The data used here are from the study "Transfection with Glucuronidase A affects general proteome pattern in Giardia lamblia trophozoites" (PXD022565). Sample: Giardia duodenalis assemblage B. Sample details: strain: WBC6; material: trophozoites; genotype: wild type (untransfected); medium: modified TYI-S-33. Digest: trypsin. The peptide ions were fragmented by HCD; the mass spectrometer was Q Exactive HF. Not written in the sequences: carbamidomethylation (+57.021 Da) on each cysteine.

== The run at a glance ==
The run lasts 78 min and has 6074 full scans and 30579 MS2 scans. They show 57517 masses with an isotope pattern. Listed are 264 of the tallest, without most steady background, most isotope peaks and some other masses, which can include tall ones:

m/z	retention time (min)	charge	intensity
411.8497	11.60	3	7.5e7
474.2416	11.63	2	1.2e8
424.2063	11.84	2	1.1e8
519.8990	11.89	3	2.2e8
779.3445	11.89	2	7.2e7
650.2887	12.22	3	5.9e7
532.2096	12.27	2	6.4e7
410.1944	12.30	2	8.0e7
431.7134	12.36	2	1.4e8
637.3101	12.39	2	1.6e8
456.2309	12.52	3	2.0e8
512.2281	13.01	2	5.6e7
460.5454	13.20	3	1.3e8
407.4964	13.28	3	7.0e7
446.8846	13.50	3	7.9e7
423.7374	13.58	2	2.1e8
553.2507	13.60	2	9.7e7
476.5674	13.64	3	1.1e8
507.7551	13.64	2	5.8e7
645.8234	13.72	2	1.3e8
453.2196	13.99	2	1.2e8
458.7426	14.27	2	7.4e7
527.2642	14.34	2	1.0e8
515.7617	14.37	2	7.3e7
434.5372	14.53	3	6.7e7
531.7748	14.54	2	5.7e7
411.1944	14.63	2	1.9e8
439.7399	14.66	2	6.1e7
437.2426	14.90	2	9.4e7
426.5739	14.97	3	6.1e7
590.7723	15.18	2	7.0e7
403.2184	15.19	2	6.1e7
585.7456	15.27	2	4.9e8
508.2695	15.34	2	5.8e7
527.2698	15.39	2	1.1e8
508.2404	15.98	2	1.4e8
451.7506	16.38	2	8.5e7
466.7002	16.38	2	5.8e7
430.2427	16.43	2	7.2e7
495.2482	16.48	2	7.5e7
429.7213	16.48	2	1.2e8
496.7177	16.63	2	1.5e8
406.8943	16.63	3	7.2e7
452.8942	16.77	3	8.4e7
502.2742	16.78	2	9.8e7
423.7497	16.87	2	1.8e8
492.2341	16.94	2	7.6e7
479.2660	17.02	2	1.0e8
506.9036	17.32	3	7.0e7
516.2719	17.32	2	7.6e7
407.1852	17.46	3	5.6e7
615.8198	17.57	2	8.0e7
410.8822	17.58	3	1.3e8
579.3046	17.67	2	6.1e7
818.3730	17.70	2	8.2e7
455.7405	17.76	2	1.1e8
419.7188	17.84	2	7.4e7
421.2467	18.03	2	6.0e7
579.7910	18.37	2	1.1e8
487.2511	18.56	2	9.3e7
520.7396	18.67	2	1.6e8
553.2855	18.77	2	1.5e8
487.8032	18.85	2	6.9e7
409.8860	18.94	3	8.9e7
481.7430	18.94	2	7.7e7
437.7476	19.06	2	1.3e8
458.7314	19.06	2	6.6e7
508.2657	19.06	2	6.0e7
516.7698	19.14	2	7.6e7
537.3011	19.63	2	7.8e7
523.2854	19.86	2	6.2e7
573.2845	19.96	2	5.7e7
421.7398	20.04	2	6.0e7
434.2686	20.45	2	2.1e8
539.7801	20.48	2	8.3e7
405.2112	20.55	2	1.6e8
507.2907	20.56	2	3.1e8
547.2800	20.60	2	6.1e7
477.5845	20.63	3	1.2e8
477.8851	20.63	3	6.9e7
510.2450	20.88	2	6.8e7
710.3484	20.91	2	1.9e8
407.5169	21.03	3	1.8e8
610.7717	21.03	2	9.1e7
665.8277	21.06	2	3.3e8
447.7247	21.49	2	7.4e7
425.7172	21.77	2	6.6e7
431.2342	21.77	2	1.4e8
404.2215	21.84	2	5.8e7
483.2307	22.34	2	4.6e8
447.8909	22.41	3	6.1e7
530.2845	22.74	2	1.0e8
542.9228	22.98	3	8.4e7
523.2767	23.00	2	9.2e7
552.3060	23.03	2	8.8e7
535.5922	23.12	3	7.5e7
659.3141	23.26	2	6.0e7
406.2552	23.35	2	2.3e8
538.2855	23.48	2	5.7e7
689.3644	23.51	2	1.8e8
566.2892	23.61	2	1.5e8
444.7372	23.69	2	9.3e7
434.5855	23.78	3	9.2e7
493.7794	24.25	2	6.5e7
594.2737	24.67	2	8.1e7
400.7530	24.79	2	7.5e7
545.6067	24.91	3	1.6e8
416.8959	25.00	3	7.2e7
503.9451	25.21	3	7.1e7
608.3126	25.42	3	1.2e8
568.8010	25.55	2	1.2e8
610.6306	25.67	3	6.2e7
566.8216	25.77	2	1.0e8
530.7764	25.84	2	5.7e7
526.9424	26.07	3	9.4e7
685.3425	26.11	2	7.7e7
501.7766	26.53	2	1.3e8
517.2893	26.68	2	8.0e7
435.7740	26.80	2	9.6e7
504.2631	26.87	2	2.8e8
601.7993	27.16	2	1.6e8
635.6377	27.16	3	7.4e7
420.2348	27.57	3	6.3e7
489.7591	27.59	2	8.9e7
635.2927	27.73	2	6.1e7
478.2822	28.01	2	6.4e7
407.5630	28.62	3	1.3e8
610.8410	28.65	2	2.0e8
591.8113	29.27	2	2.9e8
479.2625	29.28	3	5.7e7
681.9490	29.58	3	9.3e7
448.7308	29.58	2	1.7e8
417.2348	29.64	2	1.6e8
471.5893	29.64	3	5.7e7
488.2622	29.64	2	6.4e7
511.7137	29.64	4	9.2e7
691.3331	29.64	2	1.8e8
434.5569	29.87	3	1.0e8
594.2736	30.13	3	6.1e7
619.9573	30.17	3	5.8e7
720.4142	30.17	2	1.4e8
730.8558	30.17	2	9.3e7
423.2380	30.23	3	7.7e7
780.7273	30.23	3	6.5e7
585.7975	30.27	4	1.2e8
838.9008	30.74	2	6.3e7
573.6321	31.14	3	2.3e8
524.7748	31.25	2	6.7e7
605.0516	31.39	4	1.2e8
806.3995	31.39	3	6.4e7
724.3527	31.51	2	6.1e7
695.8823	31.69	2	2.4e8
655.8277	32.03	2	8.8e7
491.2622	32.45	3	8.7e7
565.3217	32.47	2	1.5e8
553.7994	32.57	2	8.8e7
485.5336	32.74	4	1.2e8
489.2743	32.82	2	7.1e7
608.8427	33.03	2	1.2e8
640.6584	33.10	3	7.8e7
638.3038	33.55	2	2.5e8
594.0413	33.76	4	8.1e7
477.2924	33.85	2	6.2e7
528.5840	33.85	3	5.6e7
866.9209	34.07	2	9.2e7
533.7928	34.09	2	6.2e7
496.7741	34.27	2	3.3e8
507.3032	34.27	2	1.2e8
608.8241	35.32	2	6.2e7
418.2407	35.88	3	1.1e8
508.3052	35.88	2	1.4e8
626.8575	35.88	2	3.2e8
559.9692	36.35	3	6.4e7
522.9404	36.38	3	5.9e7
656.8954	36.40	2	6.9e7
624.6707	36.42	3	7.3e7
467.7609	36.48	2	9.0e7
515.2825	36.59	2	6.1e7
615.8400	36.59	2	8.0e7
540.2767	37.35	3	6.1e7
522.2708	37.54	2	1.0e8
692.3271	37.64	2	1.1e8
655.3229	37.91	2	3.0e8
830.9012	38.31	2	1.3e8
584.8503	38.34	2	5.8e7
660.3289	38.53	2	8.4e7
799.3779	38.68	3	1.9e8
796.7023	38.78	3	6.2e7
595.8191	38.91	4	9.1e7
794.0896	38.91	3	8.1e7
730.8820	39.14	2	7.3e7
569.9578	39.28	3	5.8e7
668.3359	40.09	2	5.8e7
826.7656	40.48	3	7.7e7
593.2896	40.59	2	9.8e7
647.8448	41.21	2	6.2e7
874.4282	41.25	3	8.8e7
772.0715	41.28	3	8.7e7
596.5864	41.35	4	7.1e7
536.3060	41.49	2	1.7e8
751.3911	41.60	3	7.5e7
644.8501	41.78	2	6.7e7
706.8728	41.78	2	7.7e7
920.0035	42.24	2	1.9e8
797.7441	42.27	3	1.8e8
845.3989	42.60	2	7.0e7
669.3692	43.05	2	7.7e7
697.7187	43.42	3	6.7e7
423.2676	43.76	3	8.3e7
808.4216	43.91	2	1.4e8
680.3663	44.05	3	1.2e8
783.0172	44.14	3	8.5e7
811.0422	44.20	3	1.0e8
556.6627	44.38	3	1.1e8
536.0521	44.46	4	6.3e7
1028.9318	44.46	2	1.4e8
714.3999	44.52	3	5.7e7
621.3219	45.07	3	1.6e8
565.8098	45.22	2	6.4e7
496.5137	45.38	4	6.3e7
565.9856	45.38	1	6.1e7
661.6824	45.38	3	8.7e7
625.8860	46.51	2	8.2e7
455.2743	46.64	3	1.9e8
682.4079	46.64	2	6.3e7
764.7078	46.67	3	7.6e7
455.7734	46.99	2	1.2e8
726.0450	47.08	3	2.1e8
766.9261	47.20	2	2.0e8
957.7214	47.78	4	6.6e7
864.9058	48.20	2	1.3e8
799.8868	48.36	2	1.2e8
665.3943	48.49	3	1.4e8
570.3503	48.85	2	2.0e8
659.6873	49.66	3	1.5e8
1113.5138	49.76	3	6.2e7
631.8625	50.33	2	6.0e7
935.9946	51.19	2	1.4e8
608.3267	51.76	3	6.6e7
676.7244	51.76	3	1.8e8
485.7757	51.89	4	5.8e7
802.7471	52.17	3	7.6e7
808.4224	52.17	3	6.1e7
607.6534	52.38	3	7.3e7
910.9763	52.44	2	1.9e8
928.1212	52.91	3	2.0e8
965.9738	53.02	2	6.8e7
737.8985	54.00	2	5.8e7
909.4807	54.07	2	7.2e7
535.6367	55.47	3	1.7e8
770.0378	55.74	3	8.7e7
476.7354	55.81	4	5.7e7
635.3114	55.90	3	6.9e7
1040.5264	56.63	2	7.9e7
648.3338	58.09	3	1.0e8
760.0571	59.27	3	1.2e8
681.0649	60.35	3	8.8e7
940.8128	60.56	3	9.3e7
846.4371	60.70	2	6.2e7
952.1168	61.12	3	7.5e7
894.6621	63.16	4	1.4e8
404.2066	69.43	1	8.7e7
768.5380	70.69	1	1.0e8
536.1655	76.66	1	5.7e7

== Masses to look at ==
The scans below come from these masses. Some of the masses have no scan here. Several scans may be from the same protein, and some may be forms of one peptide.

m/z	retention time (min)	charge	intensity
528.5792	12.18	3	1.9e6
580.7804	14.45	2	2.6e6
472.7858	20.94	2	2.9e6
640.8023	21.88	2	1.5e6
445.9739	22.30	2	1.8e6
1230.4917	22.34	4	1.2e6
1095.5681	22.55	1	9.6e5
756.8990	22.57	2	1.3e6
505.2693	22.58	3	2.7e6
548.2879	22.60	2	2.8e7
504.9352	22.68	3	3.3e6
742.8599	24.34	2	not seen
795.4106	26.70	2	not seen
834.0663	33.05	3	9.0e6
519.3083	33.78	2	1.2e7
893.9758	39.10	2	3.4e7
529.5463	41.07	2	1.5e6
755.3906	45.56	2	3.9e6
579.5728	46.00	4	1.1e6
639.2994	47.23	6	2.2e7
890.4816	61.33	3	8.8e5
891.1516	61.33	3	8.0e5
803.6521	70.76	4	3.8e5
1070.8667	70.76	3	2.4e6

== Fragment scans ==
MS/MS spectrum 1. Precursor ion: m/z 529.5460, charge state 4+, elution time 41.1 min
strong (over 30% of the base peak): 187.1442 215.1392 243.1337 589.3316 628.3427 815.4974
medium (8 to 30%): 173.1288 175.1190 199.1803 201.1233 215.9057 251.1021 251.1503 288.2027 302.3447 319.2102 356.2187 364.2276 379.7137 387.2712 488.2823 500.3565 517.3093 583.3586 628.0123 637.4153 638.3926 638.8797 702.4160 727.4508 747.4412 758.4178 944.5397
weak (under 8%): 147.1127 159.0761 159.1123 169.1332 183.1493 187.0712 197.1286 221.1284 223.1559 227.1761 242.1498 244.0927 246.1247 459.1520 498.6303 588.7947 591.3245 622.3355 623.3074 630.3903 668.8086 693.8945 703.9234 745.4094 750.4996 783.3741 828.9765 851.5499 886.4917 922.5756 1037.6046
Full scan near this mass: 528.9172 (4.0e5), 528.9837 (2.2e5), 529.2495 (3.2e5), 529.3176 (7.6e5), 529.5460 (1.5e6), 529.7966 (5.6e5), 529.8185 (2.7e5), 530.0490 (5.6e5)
Annotated peaks:
a2 187.14
b2 215.14
y1 175.12
y4 500.36
y5 637.42
int(SI-CO) 173.13
y3 387.27
y5^2+ 319.21
y10^2+ 583.36
int(SI) 201.12
y13^2+ 747.44
y11-NH3^2+ 638.88
y2 288.20
int(YS) 251.10
int(LH) 251.15
y14^2+ 828.98
y9 1037.60
y15^3+ 591.32
int(QD) 244.09
int(DA-CO) 159.08
y13^3+ 498.63
int(LQ) 242.15
y12^2+ 703.92
y15^2+ 886.49
int(DA) 187.07
b2-H2O 197.13
int(LH-CO) 223.16
y8 922.58
y6 750.50
y7 851.55
b11-H2O^2+ 623.31
ID: TLQDYSIQKDATLHLVLR at M+1 (0.99)
Protein: Ubiquitin (QR46_2668, A0A132NTC6)

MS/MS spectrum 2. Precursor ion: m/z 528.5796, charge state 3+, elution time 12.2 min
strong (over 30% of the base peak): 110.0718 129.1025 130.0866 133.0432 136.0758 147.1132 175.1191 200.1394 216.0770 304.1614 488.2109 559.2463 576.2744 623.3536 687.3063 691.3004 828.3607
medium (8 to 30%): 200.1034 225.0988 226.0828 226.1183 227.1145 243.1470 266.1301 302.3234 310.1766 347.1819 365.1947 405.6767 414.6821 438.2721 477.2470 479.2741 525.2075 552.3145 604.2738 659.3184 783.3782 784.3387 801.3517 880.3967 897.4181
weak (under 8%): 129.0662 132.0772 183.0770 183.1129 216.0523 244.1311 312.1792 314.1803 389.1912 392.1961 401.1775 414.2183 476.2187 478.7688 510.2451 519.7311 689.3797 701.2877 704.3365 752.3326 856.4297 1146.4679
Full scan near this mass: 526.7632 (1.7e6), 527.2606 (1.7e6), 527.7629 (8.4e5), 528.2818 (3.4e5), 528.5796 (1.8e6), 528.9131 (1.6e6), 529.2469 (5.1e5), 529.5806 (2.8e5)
Annotated peaks:
y1-H2O 129.10
b5 559.25
b4 488.21
b6 687.31
y1 147.11
y5 623.35
y1-NH3 130.09
imm C(cam) 133.04
imm Y 136.08
y2 310.18
y7 897.42
y4 552.31
y6 783.38
b7 801.35
y3 438.27
y7-NH3 880.40
b2-NH3 227.11
int(ANKY) 477.25
b10 1146.47
int(ANK) 314.18
y5^2+ 312.18
b7^2+ 401.18
y6^2+ 392.20
ID: SREDAQNCANKYK (0.99)

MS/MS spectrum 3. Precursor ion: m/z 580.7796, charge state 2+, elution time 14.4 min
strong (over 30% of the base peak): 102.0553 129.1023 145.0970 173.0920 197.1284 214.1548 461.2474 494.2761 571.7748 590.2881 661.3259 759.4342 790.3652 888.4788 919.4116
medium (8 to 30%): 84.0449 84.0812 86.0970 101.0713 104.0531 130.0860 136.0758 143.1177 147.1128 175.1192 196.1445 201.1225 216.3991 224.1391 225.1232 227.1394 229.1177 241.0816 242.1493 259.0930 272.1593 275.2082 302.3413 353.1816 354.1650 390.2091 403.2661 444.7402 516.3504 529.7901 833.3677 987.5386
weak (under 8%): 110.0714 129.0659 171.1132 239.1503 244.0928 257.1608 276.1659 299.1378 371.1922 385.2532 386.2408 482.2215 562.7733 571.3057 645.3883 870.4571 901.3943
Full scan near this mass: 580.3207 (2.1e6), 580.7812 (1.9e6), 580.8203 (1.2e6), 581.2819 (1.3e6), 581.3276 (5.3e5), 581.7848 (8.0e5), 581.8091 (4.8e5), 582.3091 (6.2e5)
Annotated peaks:
precursor-H2O^2+ 571.77
y8 919.41
y6 661.33
a2 214.15
y5 590.29
y4 461.25
y7 790.37
imm E 102.06
b2-H2O 224.14
imm L/I 86.10
b2 242.15
b2-NH3 225.12
y1 175.12
a1 101.07
imm E-H2O 84.04
b3-NH3 354.17
b3-H2O 353.18
y3 390.21
b4-H2O 482.22
b3 371.19
y8-H2O 901.39
y2 276.17
ID: QLEEAEANTR (0.99)
Another precursor seems to contribute: TAVENEIQKK [z=2] - y1 147.11, b2 173.09, b3 272.16, y2 275.21, y3 403.27, y4 516.35, y5 645.39, y6 759.43, y7 888.48

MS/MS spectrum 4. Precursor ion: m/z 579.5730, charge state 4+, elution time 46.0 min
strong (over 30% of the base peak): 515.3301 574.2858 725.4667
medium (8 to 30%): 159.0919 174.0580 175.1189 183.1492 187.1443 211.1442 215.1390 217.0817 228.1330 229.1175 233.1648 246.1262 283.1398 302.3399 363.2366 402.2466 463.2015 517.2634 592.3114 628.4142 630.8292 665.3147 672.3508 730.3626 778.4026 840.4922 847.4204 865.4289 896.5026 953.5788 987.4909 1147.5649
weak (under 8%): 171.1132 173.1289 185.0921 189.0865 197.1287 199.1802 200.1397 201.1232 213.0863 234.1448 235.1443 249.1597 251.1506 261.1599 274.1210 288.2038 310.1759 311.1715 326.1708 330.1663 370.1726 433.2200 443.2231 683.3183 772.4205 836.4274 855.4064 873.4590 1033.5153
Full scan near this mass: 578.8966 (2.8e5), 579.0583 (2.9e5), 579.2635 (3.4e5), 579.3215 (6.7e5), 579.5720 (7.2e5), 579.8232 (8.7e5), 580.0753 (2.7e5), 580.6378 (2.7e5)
Annotated peaks:
y6 725.47
b10^2+ 574.29
y4 515.33
y7 840.49
y5 628.41
y1 175.12
int(PAN) 283.14
y6^2+ 363.24
b7 865.43
b6 778.40
y3 402.25
int(PL-CO) 183.15
int(IT-CO) 187.14
int(IT) 215.14
b10 1147.56
b9^2+ 517.26
b12-H2O^2+ 672.35
int(ID) 229.12
y8 953.58
b7-H2O 847.42
int(NI) 228.13
b5 665.31
b11^2+ 630.83
int(PL) 211.14
b9 1033.52
int(TID) 330.17
int(IS) 201.12
int(IT-H2O) 197.13
int(SP) 185.09
a2 235.14
b7^2+ 433.22
int(NI-CO) 200.14
int(SPAN) 370.17
int(DP) 213.09
y2 288.20
int(IDP) 326.17
int(IS-CO) 173.13
int(HI) 251.15
ID: VYHQHISPANITIDPLLNLR at M+1 (0.99)

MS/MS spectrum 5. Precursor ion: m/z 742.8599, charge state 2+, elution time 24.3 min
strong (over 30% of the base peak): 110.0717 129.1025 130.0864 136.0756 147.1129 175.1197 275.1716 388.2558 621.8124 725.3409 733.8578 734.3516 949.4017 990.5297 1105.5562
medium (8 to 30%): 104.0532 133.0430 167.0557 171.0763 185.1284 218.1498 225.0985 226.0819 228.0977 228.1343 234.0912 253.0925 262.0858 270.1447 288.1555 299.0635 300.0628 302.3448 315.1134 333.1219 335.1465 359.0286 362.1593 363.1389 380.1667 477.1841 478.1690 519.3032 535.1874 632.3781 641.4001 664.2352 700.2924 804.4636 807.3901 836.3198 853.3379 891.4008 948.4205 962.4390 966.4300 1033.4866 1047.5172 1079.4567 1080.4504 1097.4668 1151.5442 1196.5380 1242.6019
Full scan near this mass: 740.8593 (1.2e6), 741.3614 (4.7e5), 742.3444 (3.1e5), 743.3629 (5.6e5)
Annotated peaks:
precursor-NH3^2+ 734.35
y3 275.17
y1 147.11
precursor-H2O^2+ 733.86
y1-H2O 129.10
imm H 110.07
y12^2+ 621.81
y4 388.26
y11 1105.56
y10 990.53
b9-NH3 949.40
y1-NH3 130.09
y2 218.15
b10-NH3 1080.45
b4-NH3 478.17
b3-NH3 363.14
b2-H2O 225.10
b10 1097.47
int(AL) 185.13
imm M 104.05
b6-NH3 664.24
y8 804.46
y12 1242.60
int(HD) 253.09
b3 380.17
b2-NH3 226.08
b8-NH3 836.32
b4-H2O 477.18
b10-H2O 1079.46
y6 632.38
b9-H2O 948.42
b3-H2O 362.16
b5-NH3 535.19
b8 853.34
b9 966.43
ID: QNHDGETALMIGAK (0.99)

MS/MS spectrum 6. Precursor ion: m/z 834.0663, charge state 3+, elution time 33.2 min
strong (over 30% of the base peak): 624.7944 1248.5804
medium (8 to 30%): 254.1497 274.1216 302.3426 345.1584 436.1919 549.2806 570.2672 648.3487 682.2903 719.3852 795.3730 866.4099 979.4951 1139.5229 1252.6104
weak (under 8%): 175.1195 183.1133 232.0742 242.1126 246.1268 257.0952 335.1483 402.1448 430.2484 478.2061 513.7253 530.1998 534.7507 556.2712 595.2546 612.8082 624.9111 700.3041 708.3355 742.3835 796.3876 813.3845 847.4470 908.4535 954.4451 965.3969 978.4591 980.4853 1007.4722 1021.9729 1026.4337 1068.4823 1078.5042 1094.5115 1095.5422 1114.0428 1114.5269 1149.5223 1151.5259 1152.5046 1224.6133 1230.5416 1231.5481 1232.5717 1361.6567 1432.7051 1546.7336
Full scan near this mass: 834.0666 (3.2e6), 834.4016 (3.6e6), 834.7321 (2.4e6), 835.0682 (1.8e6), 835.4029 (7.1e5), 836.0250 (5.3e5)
Annotated peaks:
y11 1248.58
y11^2+ 624.79
b13 1252.61
b3 345.16
b2 274.12
b12 1139.52
y4 549.28
y5 648.35
y6 719.39
y3 436.19
b12^2+ 570.27
y22^2+ 1114.04
y10 1151.53
y20^2+ 1021.97
y7 847.45
y8 1007.47
a2 246.13
a13 1224.61
y21^2+ 1078.50
y13-NH3^2+ 708.34
y9 1094.51
y12 1361.66
y19^2+ 978.46
int(PGSC) 402.14
int(PGSCQ) 530.20
y11-NH3 1231.55
b10 954.45
b11 1068.48
b11^2+ 534.75
y1 175.12
int(PGS) 242.11
y14 1546.73
y13 1432.71
int(CA) 232.07
y2 335.15
ID: LCALSGGSAHNAIPGSCQAVITCR (0.99)

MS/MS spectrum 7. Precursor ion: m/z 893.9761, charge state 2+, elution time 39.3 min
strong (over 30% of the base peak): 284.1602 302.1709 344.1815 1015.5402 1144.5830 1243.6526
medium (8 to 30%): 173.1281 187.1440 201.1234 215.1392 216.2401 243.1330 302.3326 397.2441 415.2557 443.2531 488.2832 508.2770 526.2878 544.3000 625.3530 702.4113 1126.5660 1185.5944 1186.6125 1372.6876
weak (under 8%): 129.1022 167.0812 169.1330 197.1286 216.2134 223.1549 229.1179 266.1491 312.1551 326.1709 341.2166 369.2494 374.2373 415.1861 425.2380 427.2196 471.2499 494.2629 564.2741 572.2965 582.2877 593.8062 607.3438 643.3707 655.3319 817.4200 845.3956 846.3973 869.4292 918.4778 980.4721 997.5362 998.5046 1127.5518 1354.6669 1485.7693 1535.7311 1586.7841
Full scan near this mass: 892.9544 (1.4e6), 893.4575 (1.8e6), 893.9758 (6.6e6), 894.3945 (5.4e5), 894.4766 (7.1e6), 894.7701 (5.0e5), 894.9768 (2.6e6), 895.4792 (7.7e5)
Annotated peaks:
y9 1015.54
y11 1243.65
y10 1144.58
b3 302.17
b3-H2O 284.16
int(TLE) 344.18
a2 173.13
b2 201.12
int(TL) 215.14
y12 1372.69
b5-H2O 526.29
y4 488.28
b4-H2O 397.24
int(TL-CO) 187.14
y10-H2O 1126.57
b5 544.30
int(VTLE) 443.25
y9^2+ 508.28
int(LE) 243.13
y6 702.41
b4 415.26
b6-H2O 625.35
y9-NH3 998.50
int(EV) 229.12
y10-NH3^2+ 564.27
int(VEPT) 427.22
y12-H2O 1354.67
y1-H2O 129.10
y10-NH3 1127.55
y9-H2O 997.54
y4-NH3 471.25
y13 1485.77
int(VEP) 326.17
y8 918.48
int(TL-H2O) 197.13
b6 643.37
y3 374.24
ID: TVTLEVEPTDTINNIK (0.99)
Protein: Ubiquitin (QR46_2668, A0A132NTC6)

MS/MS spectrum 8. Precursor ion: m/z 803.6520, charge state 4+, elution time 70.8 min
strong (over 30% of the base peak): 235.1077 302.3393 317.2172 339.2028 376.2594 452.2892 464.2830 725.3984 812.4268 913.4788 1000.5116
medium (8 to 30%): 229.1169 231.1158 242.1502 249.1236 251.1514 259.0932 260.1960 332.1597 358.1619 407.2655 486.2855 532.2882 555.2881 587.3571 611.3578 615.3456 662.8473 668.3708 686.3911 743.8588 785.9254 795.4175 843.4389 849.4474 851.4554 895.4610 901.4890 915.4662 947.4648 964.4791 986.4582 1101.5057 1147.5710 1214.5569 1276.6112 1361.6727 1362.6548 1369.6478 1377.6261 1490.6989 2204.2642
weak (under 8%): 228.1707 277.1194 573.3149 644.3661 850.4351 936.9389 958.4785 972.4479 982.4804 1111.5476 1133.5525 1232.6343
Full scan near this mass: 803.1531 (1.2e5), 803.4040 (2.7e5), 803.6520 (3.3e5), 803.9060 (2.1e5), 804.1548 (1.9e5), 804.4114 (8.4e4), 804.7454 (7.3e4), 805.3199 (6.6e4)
Annotated peaks:
int(PIQ) 339.20
y7 812.43
y9 1000.51
y8 913.48
y3 317.22
y4 464.28
b2 235.11
int(PIQL) 452.29
y6 725.40
y10 1147.57
int(EE) 259.09
int(IQ) 242.15
b3 332.16
int(PIQLY) 615.35
y5 611.36
y2 260.20
b6 686.39
int(LD) 229.12
y7-NH3 795.42
y11 1276.61
y8-H2O 895.46
int(VEE) 358.16
b6-H2O 668.37
int(TF) 249.12
b7 849.45
y13-H2O^2+ 743.86
b5-H2O 555.29
y9-H2O 982.48
int(EF) 277.12
b17-H2O^2+ 958.48
y16-NH3^2+ 936.94
ID: SFPIQLYLDAATHTFVEEFSTSNFFGIK at M+2 (0.98)

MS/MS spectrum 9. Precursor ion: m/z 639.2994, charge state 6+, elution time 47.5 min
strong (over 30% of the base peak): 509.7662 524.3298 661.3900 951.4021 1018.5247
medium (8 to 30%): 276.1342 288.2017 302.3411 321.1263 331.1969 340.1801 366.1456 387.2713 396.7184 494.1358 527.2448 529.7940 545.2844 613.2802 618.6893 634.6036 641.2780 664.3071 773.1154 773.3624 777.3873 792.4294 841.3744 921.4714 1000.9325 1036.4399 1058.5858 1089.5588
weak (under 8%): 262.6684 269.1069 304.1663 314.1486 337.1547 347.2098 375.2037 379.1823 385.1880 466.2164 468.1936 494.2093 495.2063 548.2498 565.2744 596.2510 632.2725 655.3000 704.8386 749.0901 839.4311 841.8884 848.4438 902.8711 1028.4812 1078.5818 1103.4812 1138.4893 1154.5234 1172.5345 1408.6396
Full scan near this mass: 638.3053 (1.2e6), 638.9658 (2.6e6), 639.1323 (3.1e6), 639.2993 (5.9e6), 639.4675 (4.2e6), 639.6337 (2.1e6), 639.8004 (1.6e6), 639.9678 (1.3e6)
Annotated peaks: -
ID: unassigned

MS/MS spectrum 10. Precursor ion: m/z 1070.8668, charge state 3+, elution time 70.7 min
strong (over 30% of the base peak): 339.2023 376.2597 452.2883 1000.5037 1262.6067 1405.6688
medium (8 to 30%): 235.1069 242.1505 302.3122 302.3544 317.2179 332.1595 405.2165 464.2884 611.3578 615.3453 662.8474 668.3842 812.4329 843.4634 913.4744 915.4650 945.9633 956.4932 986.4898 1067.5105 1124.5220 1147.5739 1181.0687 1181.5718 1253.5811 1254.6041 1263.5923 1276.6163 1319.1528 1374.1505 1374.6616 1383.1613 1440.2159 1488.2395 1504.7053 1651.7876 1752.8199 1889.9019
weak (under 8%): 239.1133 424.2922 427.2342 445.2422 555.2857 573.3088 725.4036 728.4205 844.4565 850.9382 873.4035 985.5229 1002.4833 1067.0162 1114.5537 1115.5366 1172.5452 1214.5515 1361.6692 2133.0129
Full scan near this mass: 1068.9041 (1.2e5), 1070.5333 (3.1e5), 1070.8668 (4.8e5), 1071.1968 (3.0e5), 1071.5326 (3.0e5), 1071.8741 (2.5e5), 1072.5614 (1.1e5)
Annotated peaks:
int(PIQ) 339.20
y9 1000.50
int(PIQL) 452.29
y22^2+ 1262.61
y12 1405.67
y23^2+ 1319.15
y10 1147.57
y24-NH3^2+ 1374.66
b2 235.11
y21^2+ M+1 1181.57
y3 317.22
b3 332.16
y7 812.43
y13 1504.71
y8 913.47
y14 1651.79
int(IQ) 242.15
y11 1276.62
y24^2+ 1383.16
y15 1752.82
y4 464.29
y19^2+ M+1 1067.51
y21^2+ 1181.07
y26^2+ 1488.24
int(PIQLY) 615.35
y5 611.36
y24-H2O^2+ 1374.15
y22-H2O^2+ 1253.58
b6-H2O 668.38
y16 1889.90
y20^2+ 1124.52
y6 725.40
y21-NH3^2+ 1172.55
b5-H2O 555.29
int(TH) 239.11
y19 2133.01
y19^2+ 1067.02
b4-H2O 427.23
b4 445.24
y20-H2O^2+ 1115.54
b5 573.31
ID: SFPIQLYLDAATHTFVEEFSTSNFFGIK at M+1 (0.99)

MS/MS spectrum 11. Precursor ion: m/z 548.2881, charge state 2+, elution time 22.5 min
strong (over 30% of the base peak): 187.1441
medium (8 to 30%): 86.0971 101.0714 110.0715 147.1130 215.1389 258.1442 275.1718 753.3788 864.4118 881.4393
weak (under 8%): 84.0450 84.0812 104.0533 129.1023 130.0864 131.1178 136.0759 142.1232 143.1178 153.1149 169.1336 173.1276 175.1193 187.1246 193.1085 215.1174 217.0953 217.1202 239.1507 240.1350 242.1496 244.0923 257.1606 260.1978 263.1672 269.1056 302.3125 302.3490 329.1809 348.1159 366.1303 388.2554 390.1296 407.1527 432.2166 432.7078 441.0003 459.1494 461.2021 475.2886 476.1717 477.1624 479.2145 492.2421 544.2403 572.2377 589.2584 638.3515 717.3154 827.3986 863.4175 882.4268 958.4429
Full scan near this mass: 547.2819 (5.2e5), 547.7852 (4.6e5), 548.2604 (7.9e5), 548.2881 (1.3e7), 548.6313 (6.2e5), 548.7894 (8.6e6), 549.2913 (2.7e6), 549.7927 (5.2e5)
Annotated peaks:
a2 187.14
imm Q 101.07
imm L/I 86.10
b2 215.14
y7 881.44
y6 753.38
y7-NH3 864.41
y2-NH3 258.14
y2 275.17
y1 147.11
imm Y 136.08
y5 638.35
imm Q-NH3 84.05
y1-H2O 129.10
y7-H2O^2+ 432.22
y4 475.29
y2-H2O 257.16
y3 388.26
int(LQ) 242.15
y1-NH3 130.09
int(QD) 244.09
imm K-NH3 84.08
y7-NH3^2+ 432.71
int(YSIQ) 492.24
int(SIQ) 329.18
int(DYS) 366.13
int(DYSI) 479.21
ID: TLQDYSIQK (0.99)
Protein: Ubiquitin (QR46_2668, A0A132NTC6)

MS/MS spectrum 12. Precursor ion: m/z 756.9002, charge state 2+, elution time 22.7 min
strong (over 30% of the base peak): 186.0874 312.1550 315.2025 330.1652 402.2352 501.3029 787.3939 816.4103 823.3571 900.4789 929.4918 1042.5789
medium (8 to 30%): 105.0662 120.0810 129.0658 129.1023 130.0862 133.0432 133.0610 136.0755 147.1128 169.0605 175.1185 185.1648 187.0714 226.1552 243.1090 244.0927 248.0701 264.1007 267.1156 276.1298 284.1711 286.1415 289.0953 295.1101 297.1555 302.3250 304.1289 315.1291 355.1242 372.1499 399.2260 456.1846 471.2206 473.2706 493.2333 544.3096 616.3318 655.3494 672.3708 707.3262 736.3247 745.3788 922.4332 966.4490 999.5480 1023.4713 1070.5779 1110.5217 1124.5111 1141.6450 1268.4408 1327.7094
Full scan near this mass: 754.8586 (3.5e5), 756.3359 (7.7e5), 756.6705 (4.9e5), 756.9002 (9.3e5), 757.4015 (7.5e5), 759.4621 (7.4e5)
Annotated peaks:
y4 501.30
y7 816.41
y9 1042.58
y8 929.49
b2 186.09
y1-H2O 129.10
y1 147.11
y10 1141.65
int(GEV) 286.14
y12 1327.71
b2-NH3 169.06
y6 745.38
b4 372.15
b3 243.11
b4-NH3 355.12
int(GEVL) 399.23
int(QGE) 315.13
y12-H2O^2+ 655.35
y5 616.33
y1-NH3 130.09
b5 471.22
ID: GQGEVLIAEDPKEK (0.99)

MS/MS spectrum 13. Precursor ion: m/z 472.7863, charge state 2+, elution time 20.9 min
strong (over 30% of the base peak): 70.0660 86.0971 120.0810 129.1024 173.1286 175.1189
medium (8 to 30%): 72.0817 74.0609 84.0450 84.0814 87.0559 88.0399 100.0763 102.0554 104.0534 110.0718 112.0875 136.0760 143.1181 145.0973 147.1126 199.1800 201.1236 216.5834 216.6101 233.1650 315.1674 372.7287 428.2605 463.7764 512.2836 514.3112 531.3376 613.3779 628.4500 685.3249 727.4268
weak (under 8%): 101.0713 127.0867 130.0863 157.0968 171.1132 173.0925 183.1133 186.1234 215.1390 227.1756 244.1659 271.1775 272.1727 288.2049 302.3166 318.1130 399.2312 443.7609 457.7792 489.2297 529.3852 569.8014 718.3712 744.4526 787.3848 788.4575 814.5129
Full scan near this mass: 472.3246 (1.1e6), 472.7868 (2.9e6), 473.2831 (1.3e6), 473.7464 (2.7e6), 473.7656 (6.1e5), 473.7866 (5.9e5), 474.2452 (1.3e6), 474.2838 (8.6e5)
Annotated peaks:
imm L/I 86.10
a2 173.13
y1 175.12
b2 201.12
imm V 72.08
imm N 87.06
y6-NH3 727.43
y4-NH3 514.31
y6^2+ 372.73
b3 315.17
imm R-NH3 112.09
y4 531.34
precursor-H2O^2+ 463.78
y5-NH3 613.38
y6 744.45
b2-H2O 183.11
ID: SLNVSLRR (0.95)

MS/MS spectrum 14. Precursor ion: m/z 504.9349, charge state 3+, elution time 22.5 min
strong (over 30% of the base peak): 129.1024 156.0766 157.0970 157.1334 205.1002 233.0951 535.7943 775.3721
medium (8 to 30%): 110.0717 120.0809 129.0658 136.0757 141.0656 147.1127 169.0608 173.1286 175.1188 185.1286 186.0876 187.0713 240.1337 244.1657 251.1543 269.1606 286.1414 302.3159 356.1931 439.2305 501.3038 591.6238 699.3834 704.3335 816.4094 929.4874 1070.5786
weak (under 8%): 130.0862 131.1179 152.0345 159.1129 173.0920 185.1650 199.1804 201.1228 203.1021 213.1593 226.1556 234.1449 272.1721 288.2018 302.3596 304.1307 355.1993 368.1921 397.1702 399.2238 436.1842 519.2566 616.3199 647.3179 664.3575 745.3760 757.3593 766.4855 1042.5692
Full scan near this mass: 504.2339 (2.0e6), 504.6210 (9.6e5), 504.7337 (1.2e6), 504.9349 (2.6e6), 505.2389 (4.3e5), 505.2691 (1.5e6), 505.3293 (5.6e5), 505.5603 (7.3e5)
Same neutral mass as scan 12, in a different charge state and at about the same time. Recurring here: scan 12's b2, y1, y4, y5, y6, y7, y8 and y9.
Annotated peaks:
y1-H2O 129.10
y7 816.41
y4 501.30
y1 147.11
b2-NH3 169.06
b2 186.09
y8 929.49
y4^2+ 251.15
y1-NH3 130.09
y12^2+ 664.36
y5 616.32
y9 1042.57
y6 745.38
ID: GQGEVLIAEDPKEK (0.99)

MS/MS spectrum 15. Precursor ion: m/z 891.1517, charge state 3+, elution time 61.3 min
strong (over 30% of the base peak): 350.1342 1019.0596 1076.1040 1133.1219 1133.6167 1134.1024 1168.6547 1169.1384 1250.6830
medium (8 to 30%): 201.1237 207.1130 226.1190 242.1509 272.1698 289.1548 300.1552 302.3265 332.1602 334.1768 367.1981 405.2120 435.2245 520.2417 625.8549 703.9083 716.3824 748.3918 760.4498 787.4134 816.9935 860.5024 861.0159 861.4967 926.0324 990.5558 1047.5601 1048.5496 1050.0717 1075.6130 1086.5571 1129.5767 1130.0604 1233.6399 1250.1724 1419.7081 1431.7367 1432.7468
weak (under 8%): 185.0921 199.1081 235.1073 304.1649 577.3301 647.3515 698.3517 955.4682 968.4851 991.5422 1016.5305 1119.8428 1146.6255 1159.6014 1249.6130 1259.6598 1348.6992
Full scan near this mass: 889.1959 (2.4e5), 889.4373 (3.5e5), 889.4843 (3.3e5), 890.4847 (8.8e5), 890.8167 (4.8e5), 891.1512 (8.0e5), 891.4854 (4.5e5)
Annotated peaks:
y23^2+ M+1 1250.68
y19^2+ 1019.06
y21^2+ M+1 1133.62
b22^2+ 1169.14
int(YAD) 350.13
y21^2+ 1133.12
y22^2+ 1168.65
y20^2+ 1075.61
y17^2+ 926.03
y23^2+ 1250.17
b3 334.18
y18^2+ 990.56
y12^2+ 625.85
int(ADI) 300.16
y16^2+ 860.50
y14^2+ 760.45
b5 520.24
y13^2+ 703.91
b4 405.21
b13 1419.71
y15^2+ 816.99
y11^2+ 577.33
ID: AVYADIGEMSILRPPPLVAELTASR at M+2 (0.99)

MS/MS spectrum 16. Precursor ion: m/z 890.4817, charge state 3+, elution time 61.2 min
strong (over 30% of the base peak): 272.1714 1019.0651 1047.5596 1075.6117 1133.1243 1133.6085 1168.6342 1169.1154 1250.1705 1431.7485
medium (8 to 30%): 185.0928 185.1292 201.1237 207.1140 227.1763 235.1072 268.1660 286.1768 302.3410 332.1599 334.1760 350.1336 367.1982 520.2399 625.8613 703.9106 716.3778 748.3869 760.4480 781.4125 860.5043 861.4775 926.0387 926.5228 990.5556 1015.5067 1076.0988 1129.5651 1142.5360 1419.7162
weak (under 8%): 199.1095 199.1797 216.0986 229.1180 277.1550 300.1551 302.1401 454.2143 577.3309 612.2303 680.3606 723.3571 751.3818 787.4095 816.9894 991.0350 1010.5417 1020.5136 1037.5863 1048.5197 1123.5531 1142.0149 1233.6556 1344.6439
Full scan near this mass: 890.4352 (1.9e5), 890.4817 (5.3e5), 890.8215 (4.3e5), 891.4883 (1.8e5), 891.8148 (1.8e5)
Annotated peaks:
y19^2+ 1019.07
y23^2+ 1250.17
y21^2+ 1133.12
y20^2+ 1075.61
y22^2+ 1168.63
b22^2+ 1169.12
int(YAD) 350.13
y17^2+ 926.04
b3 334.18
y18^2+ 990.56
int(LTA-H2O) 268.17
y16^2+ 860.50
y12^2+ 625.86
y14^2+ 760.45
y13^2+ 703.91
int(LTA) 286.18
int(SI) 201.12
b5 520.24
int(YA) 235.11
int(IL) 227.18
b13 1419.72
int(YA-CO) 207.11
int(DI) 229.12
y15^2+ 816.99
int(IL-CO) 199.18
y11^2+ 577.33
int(ADI) 300.16
y19-NH3^2+ 1010.54
ID: AVYADIGEMSILRPPPLVAELTASR (0.99)

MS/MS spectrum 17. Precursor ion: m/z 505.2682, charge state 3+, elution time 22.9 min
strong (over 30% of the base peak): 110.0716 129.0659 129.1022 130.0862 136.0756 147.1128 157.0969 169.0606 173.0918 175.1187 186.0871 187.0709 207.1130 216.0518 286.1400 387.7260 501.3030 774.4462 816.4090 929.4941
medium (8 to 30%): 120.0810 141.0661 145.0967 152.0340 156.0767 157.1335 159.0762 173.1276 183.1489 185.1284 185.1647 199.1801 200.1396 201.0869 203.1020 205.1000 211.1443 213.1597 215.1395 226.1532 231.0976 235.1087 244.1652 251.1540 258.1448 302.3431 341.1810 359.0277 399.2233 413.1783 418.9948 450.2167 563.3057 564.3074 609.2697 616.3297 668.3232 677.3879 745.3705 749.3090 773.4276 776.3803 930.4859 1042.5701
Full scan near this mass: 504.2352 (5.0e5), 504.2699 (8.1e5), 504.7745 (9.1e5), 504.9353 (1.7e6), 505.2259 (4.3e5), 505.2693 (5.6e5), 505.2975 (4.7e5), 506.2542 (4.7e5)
Annotated peaks:
y4 501.30
y7 816.41
y1-H2O 129.10
int(GEV) 286.14
y1 147.11
b2-NH3 169.06
b2 186.09
y8 929.49
y1-NH3 130.09
y6 745.37
int(GEVL) 399.22
int(DPK) 341.18
y2-H2O 258.14
y4^2+ 251.15
y9 1042.57
y5 616.33
ID: GQGEVLIAEDPKEK at M+1 (0.99)

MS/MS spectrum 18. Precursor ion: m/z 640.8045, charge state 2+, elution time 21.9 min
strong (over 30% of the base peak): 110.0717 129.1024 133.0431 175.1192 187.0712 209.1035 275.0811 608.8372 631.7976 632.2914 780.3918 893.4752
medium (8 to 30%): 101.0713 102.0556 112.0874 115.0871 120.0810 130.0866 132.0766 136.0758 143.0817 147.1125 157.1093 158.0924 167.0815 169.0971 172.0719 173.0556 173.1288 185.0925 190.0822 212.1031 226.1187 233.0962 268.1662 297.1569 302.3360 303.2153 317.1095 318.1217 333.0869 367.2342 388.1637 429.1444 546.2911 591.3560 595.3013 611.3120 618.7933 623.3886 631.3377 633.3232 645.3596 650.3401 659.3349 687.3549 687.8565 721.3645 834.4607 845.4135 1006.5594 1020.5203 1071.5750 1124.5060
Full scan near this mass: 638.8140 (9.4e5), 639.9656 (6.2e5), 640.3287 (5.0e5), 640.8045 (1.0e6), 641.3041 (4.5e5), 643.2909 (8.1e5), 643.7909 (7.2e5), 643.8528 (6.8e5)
Annotated peaks:
y1 175.12
precursor-NH3^2+ 632.29
imm C(cam) 133.04
precursor-H2O^2+ 631.80
a6 631.34
y2-NH3 318.12
y9 1124.51
y1-H2O 157.11
y1-NH3 158.09
b7 845.41
b6 659.33
imm R-NH3 112.09
ID: RTACGIWTCR (0.35); or KSPDDFTMSPR (0.30)
Another sequence also explains some of the peaks.

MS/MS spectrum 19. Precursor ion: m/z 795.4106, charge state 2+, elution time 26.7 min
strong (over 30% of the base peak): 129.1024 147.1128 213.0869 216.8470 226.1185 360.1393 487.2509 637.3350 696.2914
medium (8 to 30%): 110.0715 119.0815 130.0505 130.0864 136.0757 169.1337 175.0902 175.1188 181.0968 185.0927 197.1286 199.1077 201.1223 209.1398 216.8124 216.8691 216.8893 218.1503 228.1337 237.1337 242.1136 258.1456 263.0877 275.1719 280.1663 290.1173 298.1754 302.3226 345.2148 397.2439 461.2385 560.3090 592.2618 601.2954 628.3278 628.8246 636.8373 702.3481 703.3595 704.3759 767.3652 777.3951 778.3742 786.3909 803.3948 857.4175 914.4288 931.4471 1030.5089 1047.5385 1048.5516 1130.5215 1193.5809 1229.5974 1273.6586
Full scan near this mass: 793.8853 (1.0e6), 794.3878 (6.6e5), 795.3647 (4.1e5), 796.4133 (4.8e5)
Annotated peaks:
y1-H2O 129.10
y1 147.11
y4 487.25
y10 1193.58
b3 298.18
y9 1030.51
b3-H2O 280.17
int(PTVY) 461.24
y8 931.45
imm Y 136.08
y7 803.39
b2 197.13
y1-NH3 130.09
a2 169.13
b5 560.31
y6 702.35
y2 275.17
y2-NH3 258.15
y5 601.30
b4 397.24
y8-NH3 914.43
ID: VPTVYVQTTNPDQK (0.99)
Protein: Uncharacterized protein (QR46_3457, A0A132NRB7)

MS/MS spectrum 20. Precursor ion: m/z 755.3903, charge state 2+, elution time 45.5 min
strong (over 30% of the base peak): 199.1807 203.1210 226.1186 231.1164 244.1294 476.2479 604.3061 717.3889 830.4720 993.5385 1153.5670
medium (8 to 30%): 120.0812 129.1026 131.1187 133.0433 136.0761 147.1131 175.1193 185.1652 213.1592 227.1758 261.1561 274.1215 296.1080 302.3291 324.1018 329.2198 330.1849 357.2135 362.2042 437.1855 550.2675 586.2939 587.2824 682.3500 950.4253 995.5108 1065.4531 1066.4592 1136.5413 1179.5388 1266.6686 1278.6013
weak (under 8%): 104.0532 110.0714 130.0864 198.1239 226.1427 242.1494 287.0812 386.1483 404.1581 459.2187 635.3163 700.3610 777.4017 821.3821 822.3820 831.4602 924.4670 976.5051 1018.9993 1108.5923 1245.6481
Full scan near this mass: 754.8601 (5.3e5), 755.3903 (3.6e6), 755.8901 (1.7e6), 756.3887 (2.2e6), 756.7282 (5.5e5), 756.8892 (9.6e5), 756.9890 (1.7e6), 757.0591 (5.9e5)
Annotated peaks:
b3-H2O 226.12
y9 1153.57
y8 993.54
b3 244.13
y6 717.39
y7 830.47
y5 604.31
y4 476.25
int(LI-CO) 199.18
int(LCY) 437.19
y1-H2O 129.10
int(LI) 227.18
y5-NH3 587.28
y2 261.16
int(LC) 274.12
b4 357.21
imm Y 136.08
y1 147.11
y3 362.20
int(CY) 324.10
a4 329.22
int(VL-CO) 185.17
int(CY-CO) 296.11
int(LCYL) 550.27
y9-NH3 1136.54
int(VL) 213.16
imm C(cam) 133.04
y5-H2O 586.29
y4-NH3 459.22
y1-NH3 130.09
y8-NH3 976.51
y6-NH3 700.36
int(IQ) 242.15
ID: GSVLCYLIQNTNK (0.98)
Another precursor seems to contribute: MVVLDEADEMLSR [z=2] - y1 175.12, b2 231.12, b3 330.18, y5 635.32, y7 821.38, y8 950.43, y9 1065.45

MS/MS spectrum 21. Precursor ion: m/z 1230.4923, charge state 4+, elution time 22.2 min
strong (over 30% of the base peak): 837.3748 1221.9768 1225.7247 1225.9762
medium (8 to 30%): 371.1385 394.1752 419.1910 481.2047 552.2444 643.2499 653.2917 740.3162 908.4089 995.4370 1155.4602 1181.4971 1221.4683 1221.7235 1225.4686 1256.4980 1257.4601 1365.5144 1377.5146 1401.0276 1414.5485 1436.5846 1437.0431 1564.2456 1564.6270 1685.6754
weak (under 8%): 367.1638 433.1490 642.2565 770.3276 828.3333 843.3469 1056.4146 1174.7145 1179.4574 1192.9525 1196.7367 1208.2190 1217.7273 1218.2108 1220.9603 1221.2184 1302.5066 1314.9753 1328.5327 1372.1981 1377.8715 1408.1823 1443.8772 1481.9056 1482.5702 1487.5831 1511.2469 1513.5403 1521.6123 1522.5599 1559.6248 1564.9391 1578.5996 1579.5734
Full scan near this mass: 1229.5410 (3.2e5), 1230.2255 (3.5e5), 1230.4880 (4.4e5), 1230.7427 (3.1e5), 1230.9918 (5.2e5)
Annotated peaks: -
ID: unassigned

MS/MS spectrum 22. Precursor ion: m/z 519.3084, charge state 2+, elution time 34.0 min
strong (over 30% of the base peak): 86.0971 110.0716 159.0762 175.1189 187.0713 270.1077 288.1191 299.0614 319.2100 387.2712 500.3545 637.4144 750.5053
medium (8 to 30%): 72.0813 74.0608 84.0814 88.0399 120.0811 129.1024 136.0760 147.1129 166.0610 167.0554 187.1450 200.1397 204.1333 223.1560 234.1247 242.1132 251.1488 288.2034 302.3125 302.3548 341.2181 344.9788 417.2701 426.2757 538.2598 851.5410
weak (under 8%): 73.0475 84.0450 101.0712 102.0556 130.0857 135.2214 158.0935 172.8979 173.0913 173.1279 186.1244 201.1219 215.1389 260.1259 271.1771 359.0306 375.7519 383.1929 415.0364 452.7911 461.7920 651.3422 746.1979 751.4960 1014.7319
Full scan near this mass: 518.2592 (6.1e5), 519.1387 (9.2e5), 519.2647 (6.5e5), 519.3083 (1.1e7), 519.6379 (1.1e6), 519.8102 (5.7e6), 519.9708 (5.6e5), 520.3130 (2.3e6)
Annotated peaks:
y5 637.41
y4 500.35
imm L/I 86.10
imm H 110.07
b3 288.12
b2 187.07
y1 175.12
b3-H2O 270.11
y5^2+ 319.21
a2 159.08
y3 387.27
y6 750.51
int(LH) 251.15
b5 538.26
y2 288.20
y7 851.54
y7^2+ 426.28
imm V 72.08
imm T 74.06
int(LH-CO) 223.16
a1 88.04
y7-H2O^2+ 417.27
int(TL-CO) 187.15
y8^2+ 461.79
b4-H2O 383.19
a3 260.13
y1-NH3 158.09
y6^2+ 375.75
int(AT) 173.09
y2-NH3 271.18
int(TL) 215.14
b6 651.34
y8-H2O^2+ 452.79
ID: DATLHLVLR (0.99)
Protein: Ubiquitin (QR46_2668, A0A132NTC6)

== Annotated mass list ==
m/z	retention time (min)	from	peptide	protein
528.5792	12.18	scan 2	SREDAQNCANKYK	-
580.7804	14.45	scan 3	QLEEAEANTR	-
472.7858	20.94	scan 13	SLNVSLRR	-
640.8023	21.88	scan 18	RTACGIWTCR (only a guess)	-
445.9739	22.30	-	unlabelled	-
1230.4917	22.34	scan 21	unlabelled	-
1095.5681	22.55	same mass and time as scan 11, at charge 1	TLQDYSIQK	Ubiquitin (A0A132NTC6)
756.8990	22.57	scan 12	GQGEVLIAEDPKEK	-
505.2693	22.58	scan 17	GQGEVLIAEDPKEK at M+1	-
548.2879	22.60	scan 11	TLQDYSIQK	Ubiquitin (A0A132NTC6)
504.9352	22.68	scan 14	GQGEVLIAEDPKEK	-
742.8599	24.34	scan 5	QNHDGETALMIGAK	-
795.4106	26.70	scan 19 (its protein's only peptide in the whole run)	VPTVYVQTTNPDQK	Uncharacterized protein (A0A132NRB7) (rests on one peptide)
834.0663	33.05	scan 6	LCALSGGSAHNAIPGSCQAVITCR	-
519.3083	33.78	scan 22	DATLHLVLR	Ubiquitin (A0A132NTC6)
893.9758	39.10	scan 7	TVTLEVEPTDTINNIK	Ubiquitin (A0A132NTC6)
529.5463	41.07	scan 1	TLQDYSIQKDATLHLVLR at M+1	Ubiquitin (A0A132NTC6)
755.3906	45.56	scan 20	GSVLCYLIQNTNK	-
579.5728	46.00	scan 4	VYHQHISPANITIDPLLNLR at M+1	-
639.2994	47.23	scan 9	unlabelled	-
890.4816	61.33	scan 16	AVYADIGEMSILRPPPLVAELTASR	-
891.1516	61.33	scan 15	AVYADIGEMSILRPPPLVAELTASR at M+2	-
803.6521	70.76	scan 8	SFPIQLYLDAATHTFVEEFSTSNFFGIK at M+2	-
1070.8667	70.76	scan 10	SFPIQLYLDAATHTFVEEFSTSNFFGIK at M+1	-

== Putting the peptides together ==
- Scans 1, 7, 11 and 22: 4 peptides of Ubiquitin (QR46_2668, A0A132NTC6). These scans cover residues 12-27 and 55-72 of its 77 residues.